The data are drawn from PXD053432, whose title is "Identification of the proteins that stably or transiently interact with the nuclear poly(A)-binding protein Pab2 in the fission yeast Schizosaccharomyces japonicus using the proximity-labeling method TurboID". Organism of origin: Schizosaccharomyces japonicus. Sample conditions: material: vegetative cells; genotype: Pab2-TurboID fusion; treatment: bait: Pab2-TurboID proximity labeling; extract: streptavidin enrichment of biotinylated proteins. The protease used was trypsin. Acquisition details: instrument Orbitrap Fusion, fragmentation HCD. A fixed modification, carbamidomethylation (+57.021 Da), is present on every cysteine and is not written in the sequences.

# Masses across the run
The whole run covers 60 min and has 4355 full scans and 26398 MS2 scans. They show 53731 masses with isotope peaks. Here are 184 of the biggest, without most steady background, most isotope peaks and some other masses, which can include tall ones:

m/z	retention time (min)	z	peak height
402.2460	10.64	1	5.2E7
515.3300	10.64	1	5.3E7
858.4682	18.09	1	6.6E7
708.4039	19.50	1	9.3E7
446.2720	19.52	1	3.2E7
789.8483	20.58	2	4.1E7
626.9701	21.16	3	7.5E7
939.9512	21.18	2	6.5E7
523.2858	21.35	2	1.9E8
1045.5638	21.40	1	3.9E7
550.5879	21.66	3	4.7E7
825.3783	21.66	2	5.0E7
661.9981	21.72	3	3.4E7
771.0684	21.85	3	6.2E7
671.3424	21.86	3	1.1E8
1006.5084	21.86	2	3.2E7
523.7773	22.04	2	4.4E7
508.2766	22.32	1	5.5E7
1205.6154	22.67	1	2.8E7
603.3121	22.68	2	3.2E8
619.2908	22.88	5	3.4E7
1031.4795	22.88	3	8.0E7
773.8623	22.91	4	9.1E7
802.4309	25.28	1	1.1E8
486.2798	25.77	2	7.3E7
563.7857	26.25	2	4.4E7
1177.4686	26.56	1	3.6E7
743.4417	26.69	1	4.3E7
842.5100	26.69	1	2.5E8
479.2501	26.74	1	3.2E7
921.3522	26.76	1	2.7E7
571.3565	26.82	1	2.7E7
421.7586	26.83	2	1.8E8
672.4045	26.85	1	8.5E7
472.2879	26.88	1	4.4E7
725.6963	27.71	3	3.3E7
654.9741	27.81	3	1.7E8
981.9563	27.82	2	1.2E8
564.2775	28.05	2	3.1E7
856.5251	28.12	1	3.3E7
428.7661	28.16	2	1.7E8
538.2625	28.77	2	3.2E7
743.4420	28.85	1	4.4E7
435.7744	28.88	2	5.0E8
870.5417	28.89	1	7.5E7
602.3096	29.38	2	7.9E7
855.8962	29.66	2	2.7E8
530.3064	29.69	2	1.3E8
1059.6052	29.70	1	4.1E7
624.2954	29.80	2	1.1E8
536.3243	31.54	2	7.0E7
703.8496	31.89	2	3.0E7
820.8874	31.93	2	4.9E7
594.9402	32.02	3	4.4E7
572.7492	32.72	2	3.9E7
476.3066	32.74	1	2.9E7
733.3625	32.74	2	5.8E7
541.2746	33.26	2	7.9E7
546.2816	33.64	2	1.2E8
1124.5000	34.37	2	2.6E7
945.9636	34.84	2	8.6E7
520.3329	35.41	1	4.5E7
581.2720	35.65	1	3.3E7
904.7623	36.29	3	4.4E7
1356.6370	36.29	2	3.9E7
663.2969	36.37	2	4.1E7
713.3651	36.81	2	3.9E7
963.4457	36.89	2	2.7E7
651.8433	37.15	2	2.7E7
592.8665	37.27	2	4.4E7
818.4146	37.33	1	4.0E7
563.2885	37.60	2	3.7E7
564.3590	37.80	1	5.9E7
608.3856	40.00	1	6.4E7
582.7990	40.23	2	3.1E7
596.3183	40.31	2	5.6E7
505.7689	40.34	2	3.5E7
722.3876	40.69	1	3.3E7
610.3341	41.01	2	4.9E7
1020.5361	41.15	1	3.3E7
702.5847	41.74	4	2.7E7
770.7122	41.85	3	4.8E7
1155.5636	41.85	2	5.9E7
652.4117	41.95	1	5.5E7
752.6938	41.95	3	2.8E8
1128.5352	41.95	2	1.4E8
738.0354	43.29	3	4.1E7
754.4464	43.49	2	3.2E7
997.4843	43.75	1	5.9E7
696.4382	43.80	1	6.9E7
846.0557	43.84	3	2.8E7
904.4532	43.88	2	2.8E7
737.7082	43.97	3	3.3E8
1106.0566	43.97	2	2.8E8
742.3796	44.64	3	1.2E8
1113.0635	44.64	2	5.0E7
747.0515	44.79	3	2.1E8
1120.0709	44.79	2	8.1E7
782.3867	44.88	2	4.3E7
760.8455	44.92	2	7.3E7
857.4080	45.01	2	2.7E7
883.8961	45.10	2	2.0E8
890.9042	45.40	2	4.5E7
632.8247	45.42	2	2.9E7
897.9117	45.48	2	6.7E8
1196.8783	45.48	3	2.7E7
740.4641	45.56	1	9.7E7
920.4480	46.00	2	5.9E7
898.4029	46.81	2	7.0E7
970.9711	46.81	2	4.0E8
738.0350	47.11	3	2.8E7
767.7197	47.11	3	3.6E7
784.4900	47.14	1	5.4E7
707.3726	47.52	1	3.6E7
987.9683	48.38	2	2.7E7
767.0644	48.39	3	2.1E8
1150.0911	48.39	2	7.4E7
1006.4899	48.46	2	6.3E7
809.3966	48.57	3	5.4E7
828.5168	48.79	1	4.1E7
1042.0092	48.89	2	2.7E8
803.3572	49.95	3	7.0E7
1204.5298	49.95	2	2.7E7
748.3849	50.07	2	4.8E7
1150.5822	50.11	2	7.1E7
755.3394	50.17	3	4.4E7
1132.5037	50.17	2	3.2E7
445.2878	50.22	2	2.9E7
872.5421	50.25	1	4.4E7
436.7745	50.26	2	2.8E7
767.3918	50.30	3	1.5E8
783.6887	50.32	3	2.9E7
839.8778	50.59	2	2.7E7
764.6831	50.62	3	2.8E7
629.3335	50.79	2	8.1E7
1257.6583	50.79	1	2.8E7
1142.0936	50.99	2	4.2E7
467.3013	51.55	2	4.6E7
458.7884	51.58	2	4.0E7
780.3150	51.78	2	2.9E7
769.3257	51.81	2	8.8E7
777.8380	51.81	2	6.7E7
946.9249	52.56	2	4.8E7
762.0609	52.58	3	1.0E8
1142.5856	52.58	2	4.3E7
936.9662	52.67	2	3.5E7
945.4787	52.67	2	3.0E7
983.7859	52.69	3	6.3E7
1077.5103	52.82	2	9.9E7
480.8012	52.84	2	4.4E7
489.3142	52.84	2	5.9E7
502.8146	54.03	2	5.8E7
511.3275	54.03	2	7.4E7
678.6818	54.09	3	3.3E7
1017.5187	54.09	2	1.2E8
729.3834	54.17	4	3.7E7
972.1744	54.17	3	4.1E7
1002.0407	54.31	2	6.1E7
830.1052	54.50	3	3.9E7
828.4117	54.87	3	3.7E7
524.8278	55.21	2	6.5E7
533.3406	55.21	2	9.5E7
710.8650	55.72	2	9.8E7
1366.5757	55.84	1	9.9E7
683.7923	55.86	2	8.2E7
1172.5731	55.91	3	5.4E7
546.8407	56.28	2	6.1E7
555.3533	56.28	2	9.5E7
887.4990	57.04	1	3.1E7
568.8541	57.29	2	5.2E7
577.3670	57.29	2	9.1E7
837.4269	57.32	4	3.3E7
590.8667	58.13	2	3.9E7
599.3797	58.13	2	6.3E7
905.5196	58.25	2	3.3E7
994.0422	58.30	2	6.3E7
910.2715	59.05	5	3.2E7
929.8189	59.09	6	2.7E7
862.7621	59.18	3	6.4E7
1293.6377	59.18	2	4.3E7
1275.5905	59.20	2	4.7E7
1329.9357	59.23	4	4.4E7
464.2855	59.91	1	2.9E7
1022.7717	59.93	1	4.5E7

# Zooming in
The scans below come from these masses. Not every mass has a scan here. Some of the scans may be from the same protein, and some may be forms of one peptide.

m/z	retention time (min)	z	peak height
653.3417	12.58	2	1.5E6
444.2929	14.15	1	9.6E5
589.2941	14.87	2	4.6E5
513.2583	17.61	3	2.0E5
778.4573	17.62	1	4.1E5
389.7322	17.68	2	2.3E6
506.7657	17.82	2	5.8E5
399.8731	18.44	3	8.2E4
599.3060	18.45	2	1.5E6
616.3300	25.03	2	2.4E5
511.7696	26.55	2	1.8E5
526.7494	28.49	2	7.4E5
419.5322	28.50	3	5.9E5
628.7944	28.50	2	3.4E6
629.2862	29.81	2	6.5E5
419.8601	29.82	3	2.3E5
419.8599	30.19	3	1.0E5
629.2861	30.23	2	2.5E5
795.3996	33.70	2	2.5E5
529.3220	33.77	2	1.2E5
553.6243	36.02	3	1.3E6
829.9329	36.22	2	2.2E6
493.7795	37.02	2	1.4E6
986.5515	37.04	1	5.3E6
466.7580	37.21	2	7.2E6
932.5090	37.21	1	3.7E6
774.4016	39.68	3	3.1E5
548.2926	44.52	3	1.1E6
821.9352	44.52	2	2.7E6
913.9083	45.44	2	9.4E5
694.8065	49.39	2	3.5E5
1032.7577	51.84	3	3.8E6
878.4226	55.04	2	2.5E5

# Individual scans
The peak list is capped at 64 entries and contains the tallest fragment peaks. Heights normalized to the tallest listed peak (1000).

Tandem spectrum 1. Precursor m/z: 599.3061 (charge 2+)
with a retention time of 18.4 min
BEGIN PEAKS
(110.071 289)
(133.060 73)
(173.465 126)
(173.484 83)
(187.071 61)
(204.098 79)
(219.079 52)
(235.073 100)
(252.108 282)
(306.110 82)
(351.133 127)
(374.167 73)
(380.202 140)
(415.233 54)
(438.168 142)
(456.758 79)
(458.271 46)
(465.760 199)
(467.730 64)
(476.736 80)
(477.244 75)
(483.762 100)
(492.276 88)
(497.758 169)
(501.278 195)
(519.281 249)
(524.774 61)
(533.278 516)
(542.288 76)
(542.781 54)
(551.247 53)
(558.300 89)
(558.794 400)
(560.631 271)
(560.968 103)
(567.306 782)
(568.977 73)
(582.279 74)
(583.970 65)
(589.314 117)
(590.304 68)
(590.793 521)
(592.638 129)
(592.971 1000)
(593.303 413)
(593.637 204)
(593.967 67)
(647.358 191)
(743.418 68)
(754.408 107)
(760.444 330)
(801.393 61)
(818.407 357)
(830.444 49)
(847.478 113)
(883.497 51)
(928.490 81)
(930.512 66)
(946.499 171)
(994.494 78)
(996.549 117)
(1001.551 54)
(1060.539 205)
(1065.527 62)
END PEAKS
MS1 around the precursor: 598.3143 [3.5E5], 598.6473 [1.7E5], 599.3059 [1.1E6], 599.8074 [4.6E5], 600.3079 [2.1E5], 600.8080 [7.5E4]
Plausible peptides:
1. HNKPGLLSM(ox)AN [confident, 99%]
From: Peptidyl-prolyl cis-trans isomerase (ppi1, B6JYP9)
Assignments:
110.071	immonium H
133.060	y1
187.071	y2-17
204.098	y2
219.079	int. M(ox)A
235.073	int. SM(ox)
252.108	b2
306.110	int. SM(ox)A
351.133	y3
374.167	y4-64
380.202	b3
415.233	b8-18^2+
438.168	y4
497.758	b9^2+
533.278	b10^2+
551.247	y5
567.306	p-64^2+
590.304	p-18^2+
590.793	p-17^2+
647.358	b6
743.418	b7-17
754.408	y8-64
760.444	b7
818.407	y8
830.444	b8-17
847.478	b8
928.490	y9-18
930.512	b9-64
946.499	y9
996.549	y10-64
1001.551	b10-64
1060.539	y10

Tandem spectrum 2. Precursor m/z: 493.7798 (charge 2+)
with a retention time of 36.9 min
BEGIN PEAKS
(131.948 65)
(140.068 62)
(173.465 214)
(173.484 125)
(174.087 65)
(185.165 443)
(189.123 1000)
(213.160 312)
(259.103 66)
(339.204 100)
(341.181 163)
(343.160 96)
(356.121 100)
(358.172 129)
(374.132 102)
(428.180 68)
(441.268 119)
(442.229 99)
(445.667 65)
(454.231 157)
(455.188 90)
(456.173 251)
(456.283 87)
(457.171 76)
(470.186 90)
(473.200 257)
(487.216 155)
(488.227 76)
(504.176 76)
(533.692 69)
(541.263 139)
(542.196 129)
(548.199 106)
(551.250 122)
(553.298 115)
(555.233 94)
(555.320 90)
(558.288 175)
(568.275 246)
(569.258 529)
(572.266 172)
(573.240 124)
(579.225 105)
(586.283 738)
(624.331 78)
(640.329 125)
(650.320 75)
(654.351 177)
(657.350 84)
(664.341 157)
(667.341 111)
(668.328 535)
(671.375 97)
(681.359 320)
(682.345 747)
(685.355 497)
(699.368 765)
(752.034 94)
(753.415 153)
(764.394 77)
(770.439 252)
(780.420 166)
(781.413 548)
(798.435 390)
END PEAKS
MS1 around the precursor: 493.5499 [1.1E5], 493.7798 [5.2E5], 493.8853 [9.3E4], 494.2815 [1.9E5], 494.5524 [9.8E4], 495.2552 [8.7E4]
Plausible peptides:
1. IVIDNSGVVA [confident, 99%]
From: Peptidyl-prolyl cis-trans isomerase (ppi1, B6JYP9)
Assignments:
185.165	a2
189.123	y2
213.160	b2
259.103	int. NSG
343.160	int. IDN
358.172	int. NSGV
374.132	int. DNSG
441.268	b4
442.229	int. VIDN
555.320	b5
624.331	b6-18
671.375	a7
681.359	b7-18
682.345	b7-17
699.368	b7
770.439	a8
780.420	b8-18
781.413	b8-17
798.435	b8

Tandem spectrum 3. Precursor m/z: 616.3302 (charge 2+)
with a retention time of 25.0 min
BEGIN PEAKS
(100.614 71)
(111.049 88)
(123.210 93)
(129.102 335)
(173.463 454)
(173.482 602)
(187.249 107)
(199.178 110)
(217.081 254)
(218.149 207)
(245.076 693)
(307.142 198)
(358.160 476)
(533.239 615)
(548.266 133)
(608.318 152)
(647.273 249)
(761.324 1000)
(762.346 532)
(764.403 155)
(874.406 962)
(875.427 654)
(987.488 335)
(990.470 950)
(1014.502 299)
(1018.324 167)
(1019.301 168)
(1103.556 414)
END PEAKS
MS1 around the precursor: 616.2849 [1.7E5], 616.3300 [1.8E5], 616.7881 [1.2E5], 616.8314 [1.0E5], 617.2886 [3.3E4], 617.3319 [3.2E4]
Plausible peptides:
1. KIDIDVSQDAK [fairly confident, 90%]
From: Hsp104-like protein (hsp104, B6K659)
Assignments:
129.102	y1-18
218.149	y2
548.266	y5
990.470	y9
1014.502	b9
1103.556	y10
Likely also present: DELLNNPECK [z=2] - b2 245.076, y2 307.142, b3 358.160, y4 533.239, y6 761.324, y7 874.406, y8 987.488

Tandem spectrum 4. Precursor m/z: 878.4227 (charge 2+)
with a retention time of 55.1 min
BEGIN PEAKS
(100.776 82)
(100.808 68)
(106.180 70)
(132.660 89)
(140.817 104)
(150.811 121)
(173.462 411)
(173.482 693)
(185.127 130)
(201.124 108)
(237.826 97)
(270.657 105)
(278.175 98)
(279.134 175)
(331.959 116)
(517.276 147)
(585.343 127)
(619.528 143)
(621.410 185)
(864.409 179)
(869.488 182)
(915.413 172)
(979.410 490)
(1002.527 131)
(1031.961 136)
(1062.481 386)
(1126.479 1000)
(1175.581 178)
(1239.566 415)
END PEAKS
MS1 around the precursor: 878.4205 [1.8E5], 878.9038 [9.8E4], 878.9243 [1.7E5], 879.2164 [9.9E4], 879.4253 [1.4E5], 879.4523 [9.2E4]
Plausible peptides:
1. ALANFLFDDENAM(ox)IR [fairly confident, 90%]
From: Hsp104-like protein (hsp104, B6K659)
Assignments:
185.127	b2
517.276	b5
915.413	y8-64
979.410	y8
1062.481	y9-64
1126.479	y9
1239.566	y10

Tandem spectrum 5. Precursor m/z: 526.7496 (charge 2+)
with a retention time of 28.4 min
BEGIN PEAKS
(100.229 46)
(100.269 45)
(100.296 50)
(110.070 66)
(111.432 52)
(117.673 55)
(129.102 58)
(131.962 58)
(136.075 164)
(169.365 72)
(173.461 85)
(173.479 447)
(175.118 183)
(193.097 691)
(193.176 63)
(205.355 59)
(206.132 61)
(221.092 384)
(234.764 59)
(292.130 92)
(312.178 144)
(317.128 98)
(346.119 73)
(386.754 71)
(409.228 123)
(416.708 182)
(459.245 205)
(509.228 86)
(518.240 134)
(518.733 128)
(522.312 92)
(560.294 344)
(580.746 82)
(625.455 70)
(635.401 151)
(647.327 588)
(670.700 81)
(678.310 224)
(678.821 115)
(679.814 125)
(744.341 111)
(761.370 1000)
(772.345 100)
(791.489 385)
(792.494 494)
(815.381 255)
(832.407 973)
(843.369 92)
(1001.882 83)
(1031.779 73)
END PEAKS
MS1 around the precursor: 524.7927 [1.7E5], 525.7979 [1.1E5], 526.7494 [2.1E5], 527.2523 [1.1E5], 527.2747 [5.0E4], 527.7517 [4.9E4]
Plausible peptides:
1. GYANSTFHR [confident, 99%]
From: Peptidyl-prolyl cis-trans isomerase (ppi1, B6JYP9)
Assignments:
110.070	immonium H
136.075	immonium Y
175.118	y1
193.097	a2
221.092	b2
292.130	b3
312.178	y2
416.708	y7^2+
459.245	y3
518.240	p-17^2+
560.294	y4
647.327	y5
744.341	y6-17
761.370	y6
815.381	y7-17
832.407	y7

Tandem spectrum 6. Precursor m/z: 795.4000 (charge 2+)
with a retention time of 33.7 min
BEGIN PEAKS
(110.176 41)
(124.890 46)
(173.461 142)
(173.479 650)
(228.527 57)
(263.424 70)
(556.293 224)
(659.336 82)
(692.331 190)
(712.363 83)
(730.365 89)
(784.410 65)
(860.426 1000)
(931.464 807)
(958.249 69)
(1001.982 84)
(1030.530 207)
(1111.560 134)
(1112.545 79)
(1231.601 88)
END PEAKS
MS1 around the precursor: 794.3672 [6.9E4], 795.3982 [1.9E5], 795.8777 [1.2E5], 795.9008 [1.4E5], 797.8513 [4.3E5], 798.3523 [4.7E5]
Plausible peptides:
1. SALSSNVAPAPGSFER [fairly confident, 90%]
From: V-type proton ATPase catalytic subunit A (vma1, B6JY11)
Assignments:
659.336	b7
692.331	y6
712.363	b8-18
730.365	b8
860.426	y8
931.464	y9
1030.530	y10
1231.601	y12

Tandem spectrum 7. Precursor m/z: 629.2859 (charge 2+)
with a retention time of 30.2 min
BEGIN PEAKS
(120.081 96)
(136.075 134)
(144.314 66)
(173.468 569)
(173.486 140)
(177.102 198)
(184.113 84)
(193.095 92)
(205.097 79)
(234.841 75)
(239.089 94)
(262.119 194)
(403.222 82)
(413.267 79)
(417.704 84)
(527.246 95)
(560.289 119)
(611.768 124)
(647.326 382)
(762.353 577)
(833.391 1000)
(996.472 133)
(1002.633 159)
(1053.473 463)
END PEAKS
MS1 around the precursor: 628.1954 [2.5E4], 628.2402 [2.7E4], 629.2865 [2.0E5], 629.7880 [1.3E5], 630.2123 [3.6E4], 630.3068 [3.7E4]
Plausible peptides:
1. GFGYAN(deam)STFHR [confident, 99%]
From: Peptidyl-prolyl cis-trans isomerase (ppi1, B6JYP9)
Assignments:
120.081	immonium F
136.075	immonium Y
177.102	a2
205.097	b2
262.119	b3
527.246	y9^2+
560.289	y4
647.326	y5
762.353	y6
833.391	y7
1053.473	y9

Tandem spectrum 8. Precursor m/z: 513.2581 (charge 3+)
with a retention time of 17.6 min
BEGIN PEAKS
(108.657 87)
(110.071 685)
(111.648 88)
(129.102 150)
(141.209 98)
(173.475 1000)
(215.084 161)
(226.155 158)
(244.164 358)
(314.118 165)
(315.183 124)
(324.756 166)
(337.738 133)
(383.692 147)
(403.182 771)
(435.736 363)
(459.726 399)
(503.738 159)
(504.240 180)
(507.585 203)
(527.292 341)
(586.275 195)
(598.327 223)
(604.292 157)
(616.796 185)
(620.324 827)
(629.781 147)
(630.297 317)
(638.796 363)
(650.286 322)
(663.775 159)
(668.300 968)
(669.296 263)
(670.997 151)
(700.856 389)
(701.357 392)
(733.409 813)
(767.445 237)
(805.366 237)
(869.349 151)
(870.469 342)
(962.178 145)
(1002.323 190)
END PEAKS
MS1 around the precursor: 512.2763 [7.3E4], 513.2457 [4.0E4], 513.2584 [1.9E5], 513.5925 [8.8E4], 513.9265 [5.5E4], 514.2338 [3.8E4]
Plausible peptides:
1. HGDLSSAHLSTTSPK [fairly confident, 90%]
From: V-type proton ATPase catalytic subunit A (vma1, B6JY11)
Assignments:
110.071	immonium H
129.102	y1-18
226.155	y2-18
244.164	y2
403.182	b8^2+
435.736	y8^2+
459.726	b9^2+
507.585	p-17^3+
604.292	b12^2+
620.324	y6
638.796	b13-18^2+
650.286	b7-18
668.300	b7
700.856	y14^2+
701.357	y14^2+ 13C
733.409	y7
805.366	b8
870.469	y8

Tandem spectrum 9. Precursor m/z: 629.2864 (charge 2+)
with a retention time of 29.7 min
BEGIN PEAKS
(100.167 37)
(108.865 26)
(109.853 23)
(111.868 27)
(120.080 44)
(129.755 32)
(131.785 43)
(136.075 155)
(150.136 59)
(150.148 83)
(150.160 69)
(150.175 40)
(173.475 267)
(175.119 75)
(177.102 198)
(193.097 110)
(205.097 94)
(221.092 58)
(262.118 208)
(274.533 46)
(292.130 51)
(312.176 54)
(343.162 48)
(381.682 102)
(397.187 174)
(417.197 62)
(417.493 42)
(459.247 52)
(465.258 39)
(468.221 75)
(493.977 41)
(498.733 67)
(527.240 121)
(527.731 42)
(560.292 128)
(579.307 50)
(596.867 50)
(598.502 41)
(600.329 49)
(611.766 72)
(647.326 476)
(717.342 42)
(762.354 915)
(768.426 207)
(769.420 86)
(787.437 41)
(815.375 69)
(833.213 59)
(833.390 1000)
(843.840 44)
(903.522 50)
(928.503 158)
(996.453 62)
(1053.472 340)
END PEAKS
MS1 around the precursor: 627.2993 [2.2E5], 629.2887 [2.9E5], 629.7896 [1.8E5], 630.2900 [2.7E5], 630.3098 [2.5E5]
The same precursor as scan 7. Recurring here: that scan's b2, b3, y4, y5, y6, y7, y9 and y9^2+.
Plausible peptides:
1. GFGYAN(deam)STFHR [confident, 99%]
From: Peptidyl-prolyl cis-trans isomerase (ppi1, B6JYP9)
Assignments:
120.080	immonium F
136.075	immonium Y
175.119	y1
177.102	a2
193.097	int. GY-28
205.097	b2
221.092	int. GY
262.118	b3
292.130	int. GYA
312.176	y2
381.682	y6^2+
417.197	y7^2+
459.247	y3
498.733	y8^2+
527.240	y9^2+
560.292	y4
647.326	y5
762.354	y6
815.375	y7-18
833.390	y7
996.453	y8
1053.472	y9

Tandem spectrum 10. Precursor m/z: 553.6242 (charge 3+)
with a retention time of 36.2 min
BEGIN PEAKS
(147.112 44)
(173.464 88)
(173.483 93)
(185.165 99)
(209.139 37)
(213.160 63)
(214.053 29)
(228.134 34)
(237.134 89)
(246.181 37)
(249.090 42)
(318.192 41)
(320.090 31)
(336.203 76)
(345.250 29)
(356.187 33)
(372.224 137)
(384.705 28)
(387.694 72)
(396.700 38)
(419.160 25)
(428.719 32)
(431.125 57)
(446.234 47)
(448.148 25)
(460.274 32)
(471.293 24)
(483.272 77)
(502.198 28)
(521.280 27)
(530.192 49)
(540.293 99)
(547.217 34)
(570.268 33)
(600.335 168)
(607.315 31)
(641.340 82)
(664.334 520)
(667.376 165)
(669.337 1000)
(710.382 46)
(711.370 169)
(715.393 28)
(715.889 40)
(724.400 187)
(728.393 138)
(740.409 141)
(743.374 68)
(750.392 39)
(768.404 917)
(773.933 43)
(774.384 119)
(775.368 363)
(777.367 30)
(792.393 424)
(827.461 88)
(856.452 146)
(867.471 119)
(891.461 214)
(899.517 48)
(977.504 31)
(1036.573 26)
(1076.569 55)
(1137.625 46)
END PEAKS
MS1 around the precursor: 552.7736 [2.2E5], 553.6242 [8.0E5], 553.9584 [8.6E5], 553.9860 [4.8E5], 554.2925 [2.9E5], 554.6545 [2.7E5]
Plausible peptides:
1. HVVFGEVVQGM(ox)DVVK [confident, 99%]
From: Peptidyl-prolyl cis-trans isomerase (ppi1, B6JYP9)
Assignments:
147.112	y1
209.139	a2
228.134	int. VQ
237.134	b2
246.181	y2
318.192	b3-18
320.090	int. GM(ox)D
336.203	b3
345.250	y3
384.705	b7^2+
387.694	y7-18^2+
396.700	y7^2+
419.160	int. GM(ox)DV
446.234	y8^2+
448.148	int. QGM(ox)D
460.274	y4
483.272	b4
540.293	b5
600.335	y6-64
607.315	y5
641.340	a6
664.334	y6
669.337	b6
728.393	y7-64
740.409	a7
750.392	b7-18
768.404	b7
774.384	y7-18
775.368	y7-17
792.393	y7
827.461	y8-64
867.471	b8
891.461	y8
Likely also present: IVNPVTHTEVVVPQK [z=3] - b2 213.160, y3 372.224, y4 471.293, y8 899.517, y9 1036.573, y10 1137.625

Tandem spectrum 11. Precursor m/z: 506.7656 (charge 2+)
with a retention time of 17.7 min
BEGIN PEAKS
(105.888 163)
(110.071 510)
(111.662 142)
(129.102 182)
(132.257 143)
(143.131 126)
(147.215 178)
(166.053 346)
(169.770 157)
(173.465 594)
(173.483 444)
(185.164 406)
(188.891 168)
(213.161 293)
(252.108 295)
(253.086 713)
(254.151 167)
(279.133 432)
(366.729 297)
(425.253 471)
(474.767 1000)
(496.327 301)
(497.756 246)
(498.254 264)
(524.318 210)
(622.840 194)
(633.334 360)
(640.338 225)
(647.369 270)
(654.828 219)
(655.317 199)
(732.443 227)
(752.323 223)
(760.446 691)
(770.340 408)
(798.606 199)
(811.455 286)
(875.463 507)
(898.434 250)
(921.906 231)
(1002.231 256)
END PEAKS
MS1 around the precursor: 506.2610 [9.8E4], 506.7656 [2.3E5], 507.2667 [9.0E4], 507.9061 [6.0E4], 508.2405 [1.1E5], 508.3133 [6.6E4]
Relative to scan 1, the neutral mass is about 185.08 Da lighter. Shared peaks include scan 1's b2, b6 and b7. Moved by the same mass: scan 1's y3 to 166.053 (y1 here), y4 to 253.086 (y2 here), y8 to 633.334 (y6 here), y10 to 875.463 (y8 here).
Plausible peptides:
1. HNKPGLLSM(ox) [confident, 99%]
From: Peptidyl-prolyl cis-trans isomerase (ppi1, B6JYP9)
Assignments:
110.071	immonium H
166.053	y1
252.108	b2
253.086	y2
474.767	p-64^2+
497.756	p-18^2+
498.254	p-17^2+
633.334	y6
647.369	b6
760.446	b7
875.463	y8

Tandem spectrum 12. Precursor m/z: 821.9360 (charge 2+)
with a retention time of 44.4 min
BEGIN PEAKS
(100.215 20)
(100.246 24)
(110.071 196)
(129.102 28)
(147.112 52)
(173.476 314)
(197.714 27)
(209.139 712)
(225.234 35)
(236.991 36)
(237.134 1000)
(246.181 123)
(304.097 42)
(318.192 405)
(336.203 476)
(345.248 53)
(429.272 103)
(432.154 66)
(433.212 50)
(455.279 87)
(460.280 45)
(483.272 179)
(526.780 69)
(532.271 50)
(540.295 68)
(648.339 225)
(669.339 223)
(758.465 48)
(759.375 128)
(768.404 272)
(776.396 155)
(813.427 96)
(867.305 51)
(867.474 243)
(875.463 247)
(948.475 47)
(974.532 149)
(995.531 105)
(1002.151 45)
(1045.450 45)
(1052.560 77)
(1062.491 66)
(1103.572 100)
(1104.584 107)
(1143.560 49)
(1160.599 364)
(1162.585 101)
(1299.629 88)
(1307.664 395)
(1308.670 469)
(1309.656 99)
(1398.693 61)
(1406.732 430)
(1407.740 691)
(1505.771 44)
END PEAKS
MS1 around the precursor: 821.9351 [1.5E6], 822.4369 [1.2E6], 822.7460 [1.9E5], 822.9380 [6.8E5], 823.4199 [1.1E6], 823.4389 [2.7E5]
Against scan 10, the neutral mass is about 15.99 Da lighter. Recurring here: scan 10's b5, b6, b7, b8, y1, y2, y3 and y4. Shifted by that mass: that scan's y6 to 648.339, y7 to 776.396, y8 to 875.463.
Plausible peptides:
1. HVVFGEVVQGMDVVK [confident, 99%]
From: Peptidyl-prolyl cis-trans isomerase (ppi1, B6JYP9)
Assignments:
110.071	immonium H
129.102	y1-18
147.112	y1
209.139	a2
237.134	b2
246.181	y2
304.097	int. GMD
318.192	b3-18
336.203	b3
345.248	y3
432.154	int. QGMD
455.279	a4
460.280	y4
483.272	b4
526.780	b10^2+
540.295	b5
648.339	y6
669.339	b6
759.375	y7-17
768.404	b7
776.396	y7
813.427	p-17^2+
867.474	b8
875.463	y8
974.532	y9
995.531	b9
1052.560	b10
1103.572	y10
1104.584	y10 13C
1143.560	y11-17
1160.599	y11
1307.664	y12
1308.670	y12 13C
1406.732	y13
1407.740	y13 13C

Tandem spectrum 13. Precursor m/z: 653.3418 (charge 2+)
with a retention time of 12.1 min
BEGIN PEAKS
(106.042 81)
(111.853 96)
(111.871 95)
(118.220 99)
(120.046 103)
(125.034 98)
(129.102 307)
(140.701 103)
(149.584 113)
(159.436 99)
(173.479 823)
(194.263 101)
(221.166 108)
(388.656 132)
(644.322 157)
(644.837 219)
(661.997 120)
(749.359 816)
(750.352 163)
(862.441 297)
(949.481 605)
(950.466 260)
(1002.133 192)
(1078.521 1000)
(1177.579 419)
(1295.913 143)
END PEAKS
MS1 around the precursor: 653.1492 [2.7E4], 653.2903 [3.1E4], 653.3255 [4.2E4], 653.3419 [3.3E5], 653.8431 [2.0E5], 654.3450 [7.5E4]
Plausible peptides:
1. KVESLGSNSGATR [fairly confident, 90%]
From: Peptidyl-prolyl cis-trans isomerase (ppi1, B6JYP9)
Assignments:
644.837	p-17^2+
749.359	y8
862.441	y9
949.481	y10
1078.521	y11
1177.579	y12

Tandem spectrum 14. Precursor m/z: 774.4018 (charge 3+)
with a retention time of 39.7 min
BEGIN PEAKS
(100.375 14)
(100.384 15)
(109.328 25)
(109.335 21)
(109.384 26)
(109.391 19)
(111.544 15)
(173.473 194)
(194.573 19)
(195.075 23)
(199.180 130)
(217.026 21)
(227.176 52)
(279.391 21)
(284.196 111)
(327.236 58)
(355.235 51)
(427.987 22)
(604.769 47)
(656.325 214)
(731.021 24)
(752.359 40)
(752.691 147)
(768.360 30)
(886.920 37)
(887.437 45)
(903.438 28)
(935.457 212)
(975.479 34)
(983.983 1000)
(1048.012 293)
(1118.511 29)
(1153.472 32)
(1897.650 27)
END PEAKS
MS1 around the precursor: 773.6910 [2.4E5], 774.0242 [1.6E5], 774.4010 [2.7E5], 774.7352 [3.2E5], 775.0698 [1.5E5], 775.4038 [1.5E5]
Plausible peptides:
1. LIGAPPGYVGHEEGGQLTEQLR [tentative, 60%]
From: Hsp104-like protein (hsp104, B6K659), if the peptide is right
Assignments:
199.180	a2
227.176	b2
284.196	b3
327.236	a4
355.235	b4
886.920	y16^2+
935.457	y17^2+
975.479	y18-17^2+
983.983	y18^2+
1048.012	y20^2+

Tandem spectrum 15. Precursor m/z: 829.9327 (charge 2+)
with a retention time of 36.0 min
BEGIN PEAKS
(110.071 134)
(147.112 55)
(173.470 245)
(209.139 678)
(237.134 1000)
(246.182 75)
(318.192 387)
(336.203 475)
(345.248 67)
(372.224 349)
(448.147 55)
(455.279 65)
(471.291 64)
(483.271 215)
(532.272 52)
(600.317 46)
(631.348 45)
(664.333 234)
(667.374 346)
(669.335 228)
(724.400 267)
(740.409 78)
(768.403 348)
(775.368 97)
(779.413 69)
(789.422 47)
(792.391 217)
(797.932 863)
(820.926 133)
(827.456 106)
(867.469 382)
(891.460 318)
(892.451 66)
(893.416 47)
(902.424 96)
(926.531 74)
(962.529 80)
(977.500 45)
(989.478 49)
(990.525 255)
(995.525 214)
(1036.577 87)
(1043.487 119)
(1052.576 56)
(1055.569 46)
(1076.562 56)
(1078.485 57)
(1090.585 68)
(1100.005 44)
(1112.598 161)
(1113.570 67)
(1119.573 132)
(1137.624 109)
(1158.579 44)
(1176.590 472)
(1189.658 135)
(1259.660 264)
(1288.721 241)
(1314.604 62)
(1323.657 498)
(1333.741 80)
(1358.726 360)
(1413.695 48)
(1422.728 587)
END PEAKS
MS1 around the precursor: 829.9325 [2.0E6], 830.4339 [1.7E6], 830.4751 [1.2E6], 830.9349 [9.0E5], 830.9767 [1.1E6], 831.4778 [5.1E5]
The same neutral mass as scan 10, in a different charge state and at about the same time. Recurring here: scan 10's b7, b8, y1, y2, y3, y6, y7 and y8.
Plausible peptides:
1. HVVFGEVVQGM(ox)DVVK [confident, 99%]
From: Peptidyl-prolyl cis-trans isomerase (ppi1, B6JYP9)
Assignments:
110.071	immonium H
147.112	y1
209.139	a2
237.134	b2
246.182	y2
318.192	b3-18
336.203	b3
345.248	y3
448.147	int. QGM(ox)D
455.279	a4
483.271	b4
664.333	y6
669.335	b6
740.409	a7
768.403	b7
775.368	y7-17
792.391	y7
797.932	p-64^2+
820.926	p-18^2+
827.456	y8-64
867.469	b8
891.460	y8
926.531	y9-64
990.525	y9
995.525	b9
1055.569	y10-64
1112.598	y11-64
1119.573	y10
1158.579	y11-18
1176.590	y11
1259.660	y12-64
1314.604	b12
1323.657	y12
1358.726	y13-64
1422.728	y13
Likely also present: IVNPVTHTEVVVPQK [z=2] - y3 372.224, y4 471.291, y9 1036.577, b10 1090.585, y10 1137.624, b11 1189.658, b12 1288.721, y12 1333.741

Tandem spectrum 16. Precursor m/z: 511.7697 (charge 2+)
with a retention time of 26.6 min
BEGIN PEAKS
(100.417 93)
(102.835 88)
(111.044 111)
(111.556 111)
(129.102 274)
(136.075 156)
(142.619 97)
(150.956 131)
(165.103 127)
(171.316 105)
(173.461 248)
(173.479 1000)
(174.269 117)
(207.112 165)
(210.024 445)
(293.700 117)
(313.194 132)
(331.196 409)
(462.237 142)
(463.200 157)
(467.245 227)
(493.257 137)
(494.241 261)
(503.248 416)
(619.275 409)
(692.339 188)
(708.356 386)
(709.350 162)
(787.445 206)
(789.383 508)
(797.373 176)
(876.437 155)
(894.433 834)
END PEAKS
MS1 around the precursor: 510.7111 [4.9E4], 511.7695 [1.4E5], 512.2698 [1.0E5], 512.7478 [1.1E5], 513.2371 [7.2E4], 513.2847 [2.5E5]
Plausible peptides:
1. KWEFTPSK [confident, 99%]
From: V-type proton ATPase catalytic subunit A (vma1, B6JY11)
Assignments:
129.102	y1-18
331.196	y3
503.248	p-17^2+
692.339	b5
708.356	y6
789.383	b6
894.433	y7

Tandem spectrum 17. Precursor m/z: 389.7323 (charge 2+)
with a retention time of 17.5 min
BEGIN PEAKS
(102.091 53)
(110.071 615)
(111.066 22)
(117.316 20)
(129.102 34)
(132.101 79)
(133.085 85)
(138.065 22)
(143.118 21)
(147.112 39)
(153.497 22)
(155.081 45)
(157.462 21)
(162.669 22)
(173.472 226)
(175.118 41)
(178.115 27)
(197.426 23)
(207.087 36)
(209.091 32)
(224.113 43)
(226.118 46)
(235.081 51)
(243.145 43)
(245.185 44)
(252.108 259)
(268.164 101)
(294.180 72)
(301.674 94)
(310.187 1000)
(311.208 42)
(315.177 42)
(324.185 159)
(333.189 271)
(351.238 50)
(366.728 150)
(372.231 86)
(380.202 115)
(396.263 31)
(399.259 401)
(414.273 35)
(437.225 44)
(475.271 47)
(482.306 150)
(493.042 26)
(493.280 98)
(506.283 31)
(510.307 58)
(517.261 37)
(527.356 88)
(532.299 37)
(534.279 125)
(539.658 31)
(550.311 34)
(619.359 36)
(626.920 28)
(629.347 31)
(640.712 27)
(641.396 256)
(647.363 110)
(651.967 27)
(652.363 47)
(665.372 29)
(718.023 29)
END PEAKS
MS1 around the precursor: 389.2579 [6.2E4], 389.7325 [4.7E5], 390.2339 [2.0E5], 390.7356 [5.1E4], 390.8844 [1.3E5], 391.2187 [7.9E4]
Compared with scan 11, this peptide measures about 234.07 Da lighter. Recurring here: that scan's b2 and b6. Shifted by that mass: that scan's y6 to 399.259 (y4 here), y8 to 641.396 (y6 here).
Plausible peptides:
1. HNKPGLL [fairly confident, 90%]
From: Peptidyl-prolyl cis-trans isomerase (ppi1, B6JYP9)
Assignments:
110.071	immonium H
132.101	y1
155.081	int. PG
224.113	a2
235.081	b2-17
243.145	int. NK
245.185	y2
252.108	b2
268.164	int. PGL
315.177	b6-18^2+
324.185	b6^2+
380.202	b3
396.263	int. KPGL
399.259	y4
506.283	a5
527.356	y5
534.279	b5
629.347	b6-18
641.396	y6
647.363	b6

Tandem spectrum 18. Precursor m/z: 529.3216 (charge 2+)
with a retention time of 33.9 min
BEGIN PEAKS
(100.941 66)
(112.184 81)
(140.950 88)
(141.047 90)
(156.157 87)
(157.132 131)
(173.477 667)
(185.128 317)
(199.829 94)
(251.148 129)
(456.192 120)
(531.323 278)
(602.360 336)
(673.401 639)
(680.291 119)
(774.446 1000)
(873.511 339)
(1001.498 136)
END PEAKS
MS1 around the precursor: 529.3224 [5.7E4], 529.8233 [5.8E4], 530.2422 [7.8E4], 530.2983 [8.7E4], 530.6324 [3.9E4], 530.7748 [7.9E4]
Plausible peptides:
1. ALVTAATLAAR [confident, 99%]
From: Hsp104-like protein (hsp104, B6K659)
Assignments:
157.132	a2
185.128	b2
531.323	y5
602.360	y6
673.401	y7
774.446	y8
873.511	y9

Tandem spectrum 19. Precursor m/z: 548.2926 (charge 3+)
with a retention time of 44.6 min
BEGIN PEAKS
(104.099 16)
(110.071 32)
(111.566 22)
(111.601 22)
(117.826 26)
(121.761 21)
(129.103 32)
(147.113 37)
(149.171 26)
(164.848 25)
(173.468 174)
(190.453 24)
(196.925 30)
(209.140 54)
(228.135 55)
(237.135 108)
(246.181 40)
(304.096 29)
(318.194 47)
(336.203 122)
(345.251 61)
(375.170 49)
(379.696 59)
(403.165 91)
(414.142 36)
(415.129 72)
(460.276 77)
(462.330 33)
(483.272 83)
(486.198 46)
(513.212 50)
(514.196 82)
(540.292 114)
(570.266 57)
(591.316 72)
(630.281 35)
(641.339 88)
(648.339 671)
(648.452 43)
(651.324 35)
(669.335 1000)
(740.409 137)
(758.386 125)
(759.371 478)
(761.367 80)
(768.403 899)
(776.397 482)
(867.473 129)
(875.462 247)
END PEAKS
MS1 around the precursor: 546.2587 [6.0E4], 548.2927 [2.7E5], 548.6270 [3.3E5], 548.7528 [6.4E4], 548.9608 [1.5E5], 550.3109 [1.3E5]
The same neutral mass as scan 12, in a different charge state and at about the same time. Recurring here: scan 12's b8, y1, y2, y3, y4, y6, y7 and y8.
Plausible peptides:
1. HVVFGEVVQGMDVVK [confident, 99%]
From: Peptidyl-prolyl cis-trans isomerase (ppi1, B6JYP9)
Assignments:
110.071	immonium H
129.103	y1-18
147.113	y1
209.140	a2
228.135	int. VQ
237.135	b2
246.181	y2
304.096	int. GMD
318.194	b3-18
336.203	b3
345.251	y3
379.696	y7-18^2+
403.165	int. GMDV
460.276	y4
483.272	b4
540.292	b5
591.316	y5
641.339	a6
648.339	y6
651.324	b6-18
669.335	b6
740.409	a7
758.386	y7-18
759.371	y7-17
768.403	b7
776.397	y7
867.473	b8
875.462	y8

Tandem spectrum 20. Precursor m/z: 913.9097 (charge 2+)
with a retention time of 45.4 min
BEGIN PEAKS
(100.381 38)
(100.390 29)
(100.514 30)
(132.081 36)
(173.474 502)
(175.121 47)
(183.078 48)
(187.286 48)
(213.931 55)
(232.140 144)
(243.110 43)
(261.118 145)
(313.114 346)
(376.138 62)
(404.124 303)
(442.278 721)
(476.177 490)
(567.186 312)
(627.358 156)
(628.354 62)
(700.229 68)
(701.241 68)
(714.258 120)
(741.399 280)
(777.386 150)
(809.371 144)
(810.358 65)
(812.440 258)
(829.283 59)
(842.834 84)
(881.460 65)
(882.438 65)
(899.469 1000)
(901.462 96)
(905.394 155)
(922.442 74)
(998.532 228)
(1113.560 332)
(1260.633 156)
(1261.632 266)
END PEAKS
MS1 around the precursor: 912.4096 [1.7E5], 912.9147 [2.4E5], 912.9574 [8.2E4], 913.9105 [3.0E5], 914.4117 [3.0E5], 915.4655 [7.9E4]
Plausible peptides:
1. (ac)-SNCYFDVSANGQPLGR [confident, 99%]
From: Peptidyl-prolyl cis-trans isomerase (ppi1, B6JYP9)
Assignments:
175.121	y1
232.140	y2
243.110	int. ANG
404.124	b3
442.278	y4
567.186	b4
627.358	y6
714.258	b5
741.399	y7
812.440	y8
829.283	b6
881.460	y9-18
882.438	y9-17
899.469	y9
905.394	p-17^2+
998.532	y10
1113.560	y11
1260.633	y12

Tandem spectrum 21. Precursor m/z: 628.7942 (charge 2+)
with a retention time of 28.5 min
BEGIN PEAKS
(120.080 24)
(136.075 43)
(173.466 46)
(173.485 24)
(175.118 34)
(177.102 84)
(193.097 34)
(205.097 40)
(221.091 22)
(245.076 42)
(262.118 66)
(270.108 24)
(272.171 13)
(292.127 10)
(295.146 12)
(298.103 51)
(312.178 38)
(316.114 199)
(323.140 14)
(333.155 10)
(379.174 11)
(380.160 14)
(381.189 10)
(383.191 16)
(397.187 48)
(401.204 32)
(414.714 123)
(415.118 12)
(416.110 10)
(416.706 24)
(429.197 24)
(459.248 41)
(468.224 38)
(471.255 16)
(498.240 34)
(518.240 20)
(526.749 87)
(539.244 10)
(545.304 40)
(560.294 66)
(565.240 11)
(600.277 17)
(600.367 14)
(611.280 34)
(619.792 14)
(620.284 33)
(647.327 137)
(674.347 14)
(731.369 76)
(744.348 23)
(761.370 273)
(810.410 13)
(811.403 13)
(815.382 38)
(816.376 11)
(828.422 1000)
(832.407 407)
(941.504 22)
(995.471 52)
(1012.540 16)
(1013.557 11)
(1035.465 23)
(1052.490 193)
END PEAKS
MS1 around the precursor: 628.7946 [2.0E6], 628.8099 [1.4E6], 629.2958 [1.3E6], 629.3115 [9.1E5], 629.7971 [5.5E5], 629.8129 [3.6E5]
Compared with scan 7, this peptide measures about 0.98 Da lighter. Shared peaks include scan 7's b2, b3, y4 and y5. Moved by the same mass, divided by the ion's charge: that scan's y6 to 761.370, y7 to 832.407, y9 to 1052.490, y9^2+ to 526.749.
Plausible peptides:
1. GFGYANSTFHR [confident, 99%]
From: Peptidyl-prolyl cis-trans isomerase (ppi1, B6JYP9)
Assignments:
120.080	immonium F
136.075	immonium Y
175.118	y1
177.102	a2
193.097	int. GY-28
205.097	b2
221.091	int. GY
262.118	b3
292.127	int. GYA
312.178	y2
381.189	y6^2+
416.706	y7^2+
459.248	y3
498.240	y8^2+
518.240	y9-17^2+
526.749	y9^2+
560.294	y4
619.792	p-18^2+
620.284	p-17^2+
647.327	y5
744.348	y6-17
761.370	y6
815.382	y7-17
832.407	y7
995.471	y8
1035.465	y9-17
1052.490	y9
Likely also present: EDALPGESSVPR [z=2] - b2 245.076, y2 272.171, b3 316.114, b4 429.197, y5 545.304, y6 674.347, y7 731.369, y8 828.422, y9 941.504, y10 1012.540

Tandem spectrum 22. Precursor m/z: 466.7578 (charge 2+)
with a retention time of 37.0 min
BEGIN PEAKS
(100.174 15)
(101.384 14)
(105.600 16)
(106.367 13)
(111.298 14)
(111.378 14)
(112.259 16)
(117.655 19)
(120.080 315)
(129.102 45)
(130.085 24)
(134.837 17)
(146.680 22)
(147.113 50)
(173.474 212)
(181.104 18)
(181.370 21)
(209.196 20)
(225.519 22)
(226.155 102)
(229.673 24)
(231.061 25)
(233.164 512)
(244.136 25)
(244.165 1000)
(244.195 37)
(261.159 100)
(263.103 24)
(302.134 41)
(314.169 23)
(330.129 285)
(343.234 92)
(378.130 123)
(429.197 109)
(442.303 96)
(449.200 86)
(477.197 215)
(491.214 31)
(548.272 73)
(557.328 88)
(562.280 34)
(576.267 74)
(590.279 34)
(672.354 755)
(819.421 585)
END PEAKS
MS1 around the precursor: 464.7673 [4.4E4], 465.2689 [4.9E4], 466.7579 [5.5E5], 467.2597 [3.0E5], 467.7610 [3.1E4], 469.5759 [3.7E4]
Plausible peptides:
1. LFDDVVPK [confident, 99%]
From: Peptidyl-prolyl cis-trans isomerase (ppi1, B6JYP9)
Assignments:
120.080	immonium F
129.102	y1-18
130.085	y1-17
147.113	y1
226.155	y2-18
231.061	int. DD
233.164	a2
244.165	y2
261.159	b2
263.103	int. FD
314.169	int. DVV
330.129	int. DDV
343.234	y3
378.130	int. FDD
429.197	int. DDVV
442.303	y4
477.197	int. FDDV
491.214	b4
557.328	y5
590.279	b5
672.354	y6
819.421	y7

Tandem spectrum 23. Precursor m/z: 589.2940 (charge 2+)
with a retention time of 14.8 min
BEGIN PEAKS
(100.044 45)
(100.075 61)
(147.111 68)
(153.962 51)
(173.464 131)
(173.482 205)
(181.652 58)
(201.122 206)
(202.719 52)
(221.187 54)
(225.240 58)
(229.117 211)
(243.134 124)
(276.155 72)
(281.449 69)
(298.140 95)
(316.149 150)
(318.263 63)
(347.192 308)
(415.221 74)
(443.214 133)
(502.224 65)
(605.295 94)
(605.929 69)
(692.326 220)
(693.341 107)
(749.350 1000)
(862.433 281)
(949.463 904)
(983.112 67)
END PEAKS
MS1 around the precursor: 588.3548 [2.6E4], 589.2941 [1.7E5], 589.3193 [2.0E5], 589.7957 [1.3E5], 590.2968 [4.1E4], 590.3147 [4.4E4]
Against scan 13, this peptide measures about 128.10 Da lighter. Recurring here: scan 13's y8, y9 and y10.
Plausible peptides:
1. VESLGSNSGATR [fairly confident, 90%]
From: Peptidyl-prolyl cis-trans isomerase (ppi1, B6JYP9)
Assignments:
201.122	a2
229.117	b2
298.140	b3-18
316.149	b3
605.295	y6
692.326	y7
749.350	y8
862.433	y9
949.463	y10

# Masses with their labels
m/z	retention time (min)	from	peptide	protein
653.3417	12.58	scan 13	KVESLGSNSGATR	ppi1
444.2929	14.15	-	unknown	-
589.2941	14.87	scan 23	VESLGSNSGATR	ppi1
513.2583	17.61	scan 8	HGDLSSAHLSTTSPK	vma1
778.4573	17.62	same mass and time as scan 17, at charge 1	HNKPGLL	ppi1
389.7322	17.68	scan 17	HNKPGLL	ppi1
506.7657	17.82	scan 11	HNKPGLLSM(ox)	ppi1
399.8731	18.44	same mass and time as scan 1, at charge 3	HNKPGLLSM(ox)AN	ppi1
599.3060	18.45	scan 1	HNKPGLLSM(ox)AN	ppi1
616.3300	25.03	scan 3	KIDIDVSQDAK	hsp104
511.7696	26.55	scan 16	KWEFTPSK	vma1
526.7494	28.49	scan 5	GYANSTFHR	ppi1
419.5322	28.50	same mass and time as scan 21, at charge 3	GFGYANSTFHR	ppi1
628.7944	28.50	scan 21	GFGYANSTFHR	ppi1
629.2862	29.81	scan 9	GFGYAN(deam)STFHR	ppi1
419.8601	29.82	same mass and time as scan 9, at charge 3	GFGYAN(deam)STFHR	ppi1
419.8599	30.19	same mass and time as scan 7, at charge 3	GFGYAN(deam)STFHR	ppi1
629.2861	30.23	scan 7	GFGYAN(deam)STFHR	ppi1
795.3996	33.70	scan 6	SALSSNVAPAPGSFER	vma1
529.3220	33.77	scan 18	ALVTAATLAAR	hsp104
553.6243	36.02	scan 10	HVVFGEVVQGM(ox)DVVK	ppi1
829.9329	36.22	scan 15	HVVFGEVVQGM(ox)DVVK	ppi1
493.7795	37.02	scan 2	IVIDNSGVVA	ppi1
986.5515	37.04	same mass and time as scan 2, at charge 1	IVIDNSGVVA	ppi1
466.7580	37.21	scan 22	LFDDVVPK	ppi1
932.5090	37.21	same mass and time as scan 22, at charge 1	LFDDVVPK	ppi1
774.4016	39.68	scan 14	LIGAPPGYVGHEEGGQLTEQLR (uncertain)	hsp104, if the peptide is right
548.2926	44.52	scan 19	HVVFGEVVQGMDVVK	ppi1
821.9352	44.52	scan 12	HVVFGEVVQGMDVVK	ppi1
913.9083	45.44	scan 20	(ac)-SNCYFDVSANGQPLGR	ppi1
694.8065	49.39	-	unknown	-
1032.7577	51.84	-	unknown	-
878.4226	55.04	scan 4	ALANFLFDDENAM(ox)IR	hsp104

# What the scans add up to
- Scans 1, 2, 5, 7, 9, 10, 11, 12, 13, 15, 17, 19, 20, 21, 22 and 23: 11 peptides of Peptidyl-prolyl cis-trans isomerase (ppi1, B6JYP9). These scans cover residues 2-17, 22-29, 43-53, 90-100, 124-151 and 154-163 of its 163 residues.
- Scans 3, 4 and 18: 3 peptides of Hsp104-like protein (hsp104, B6K659). These scans cover residues 362-372, 622-636 and 800-810 of its 893 residues. Scan 14 may belong here too.
- Scans 6, 8 and 16: 3 peptides of V-type proton ATPase catalytic subunit A (vma1, B6JY11). These scans cover residues 139-146, 639-653 and 705-720 of its 1095 residues.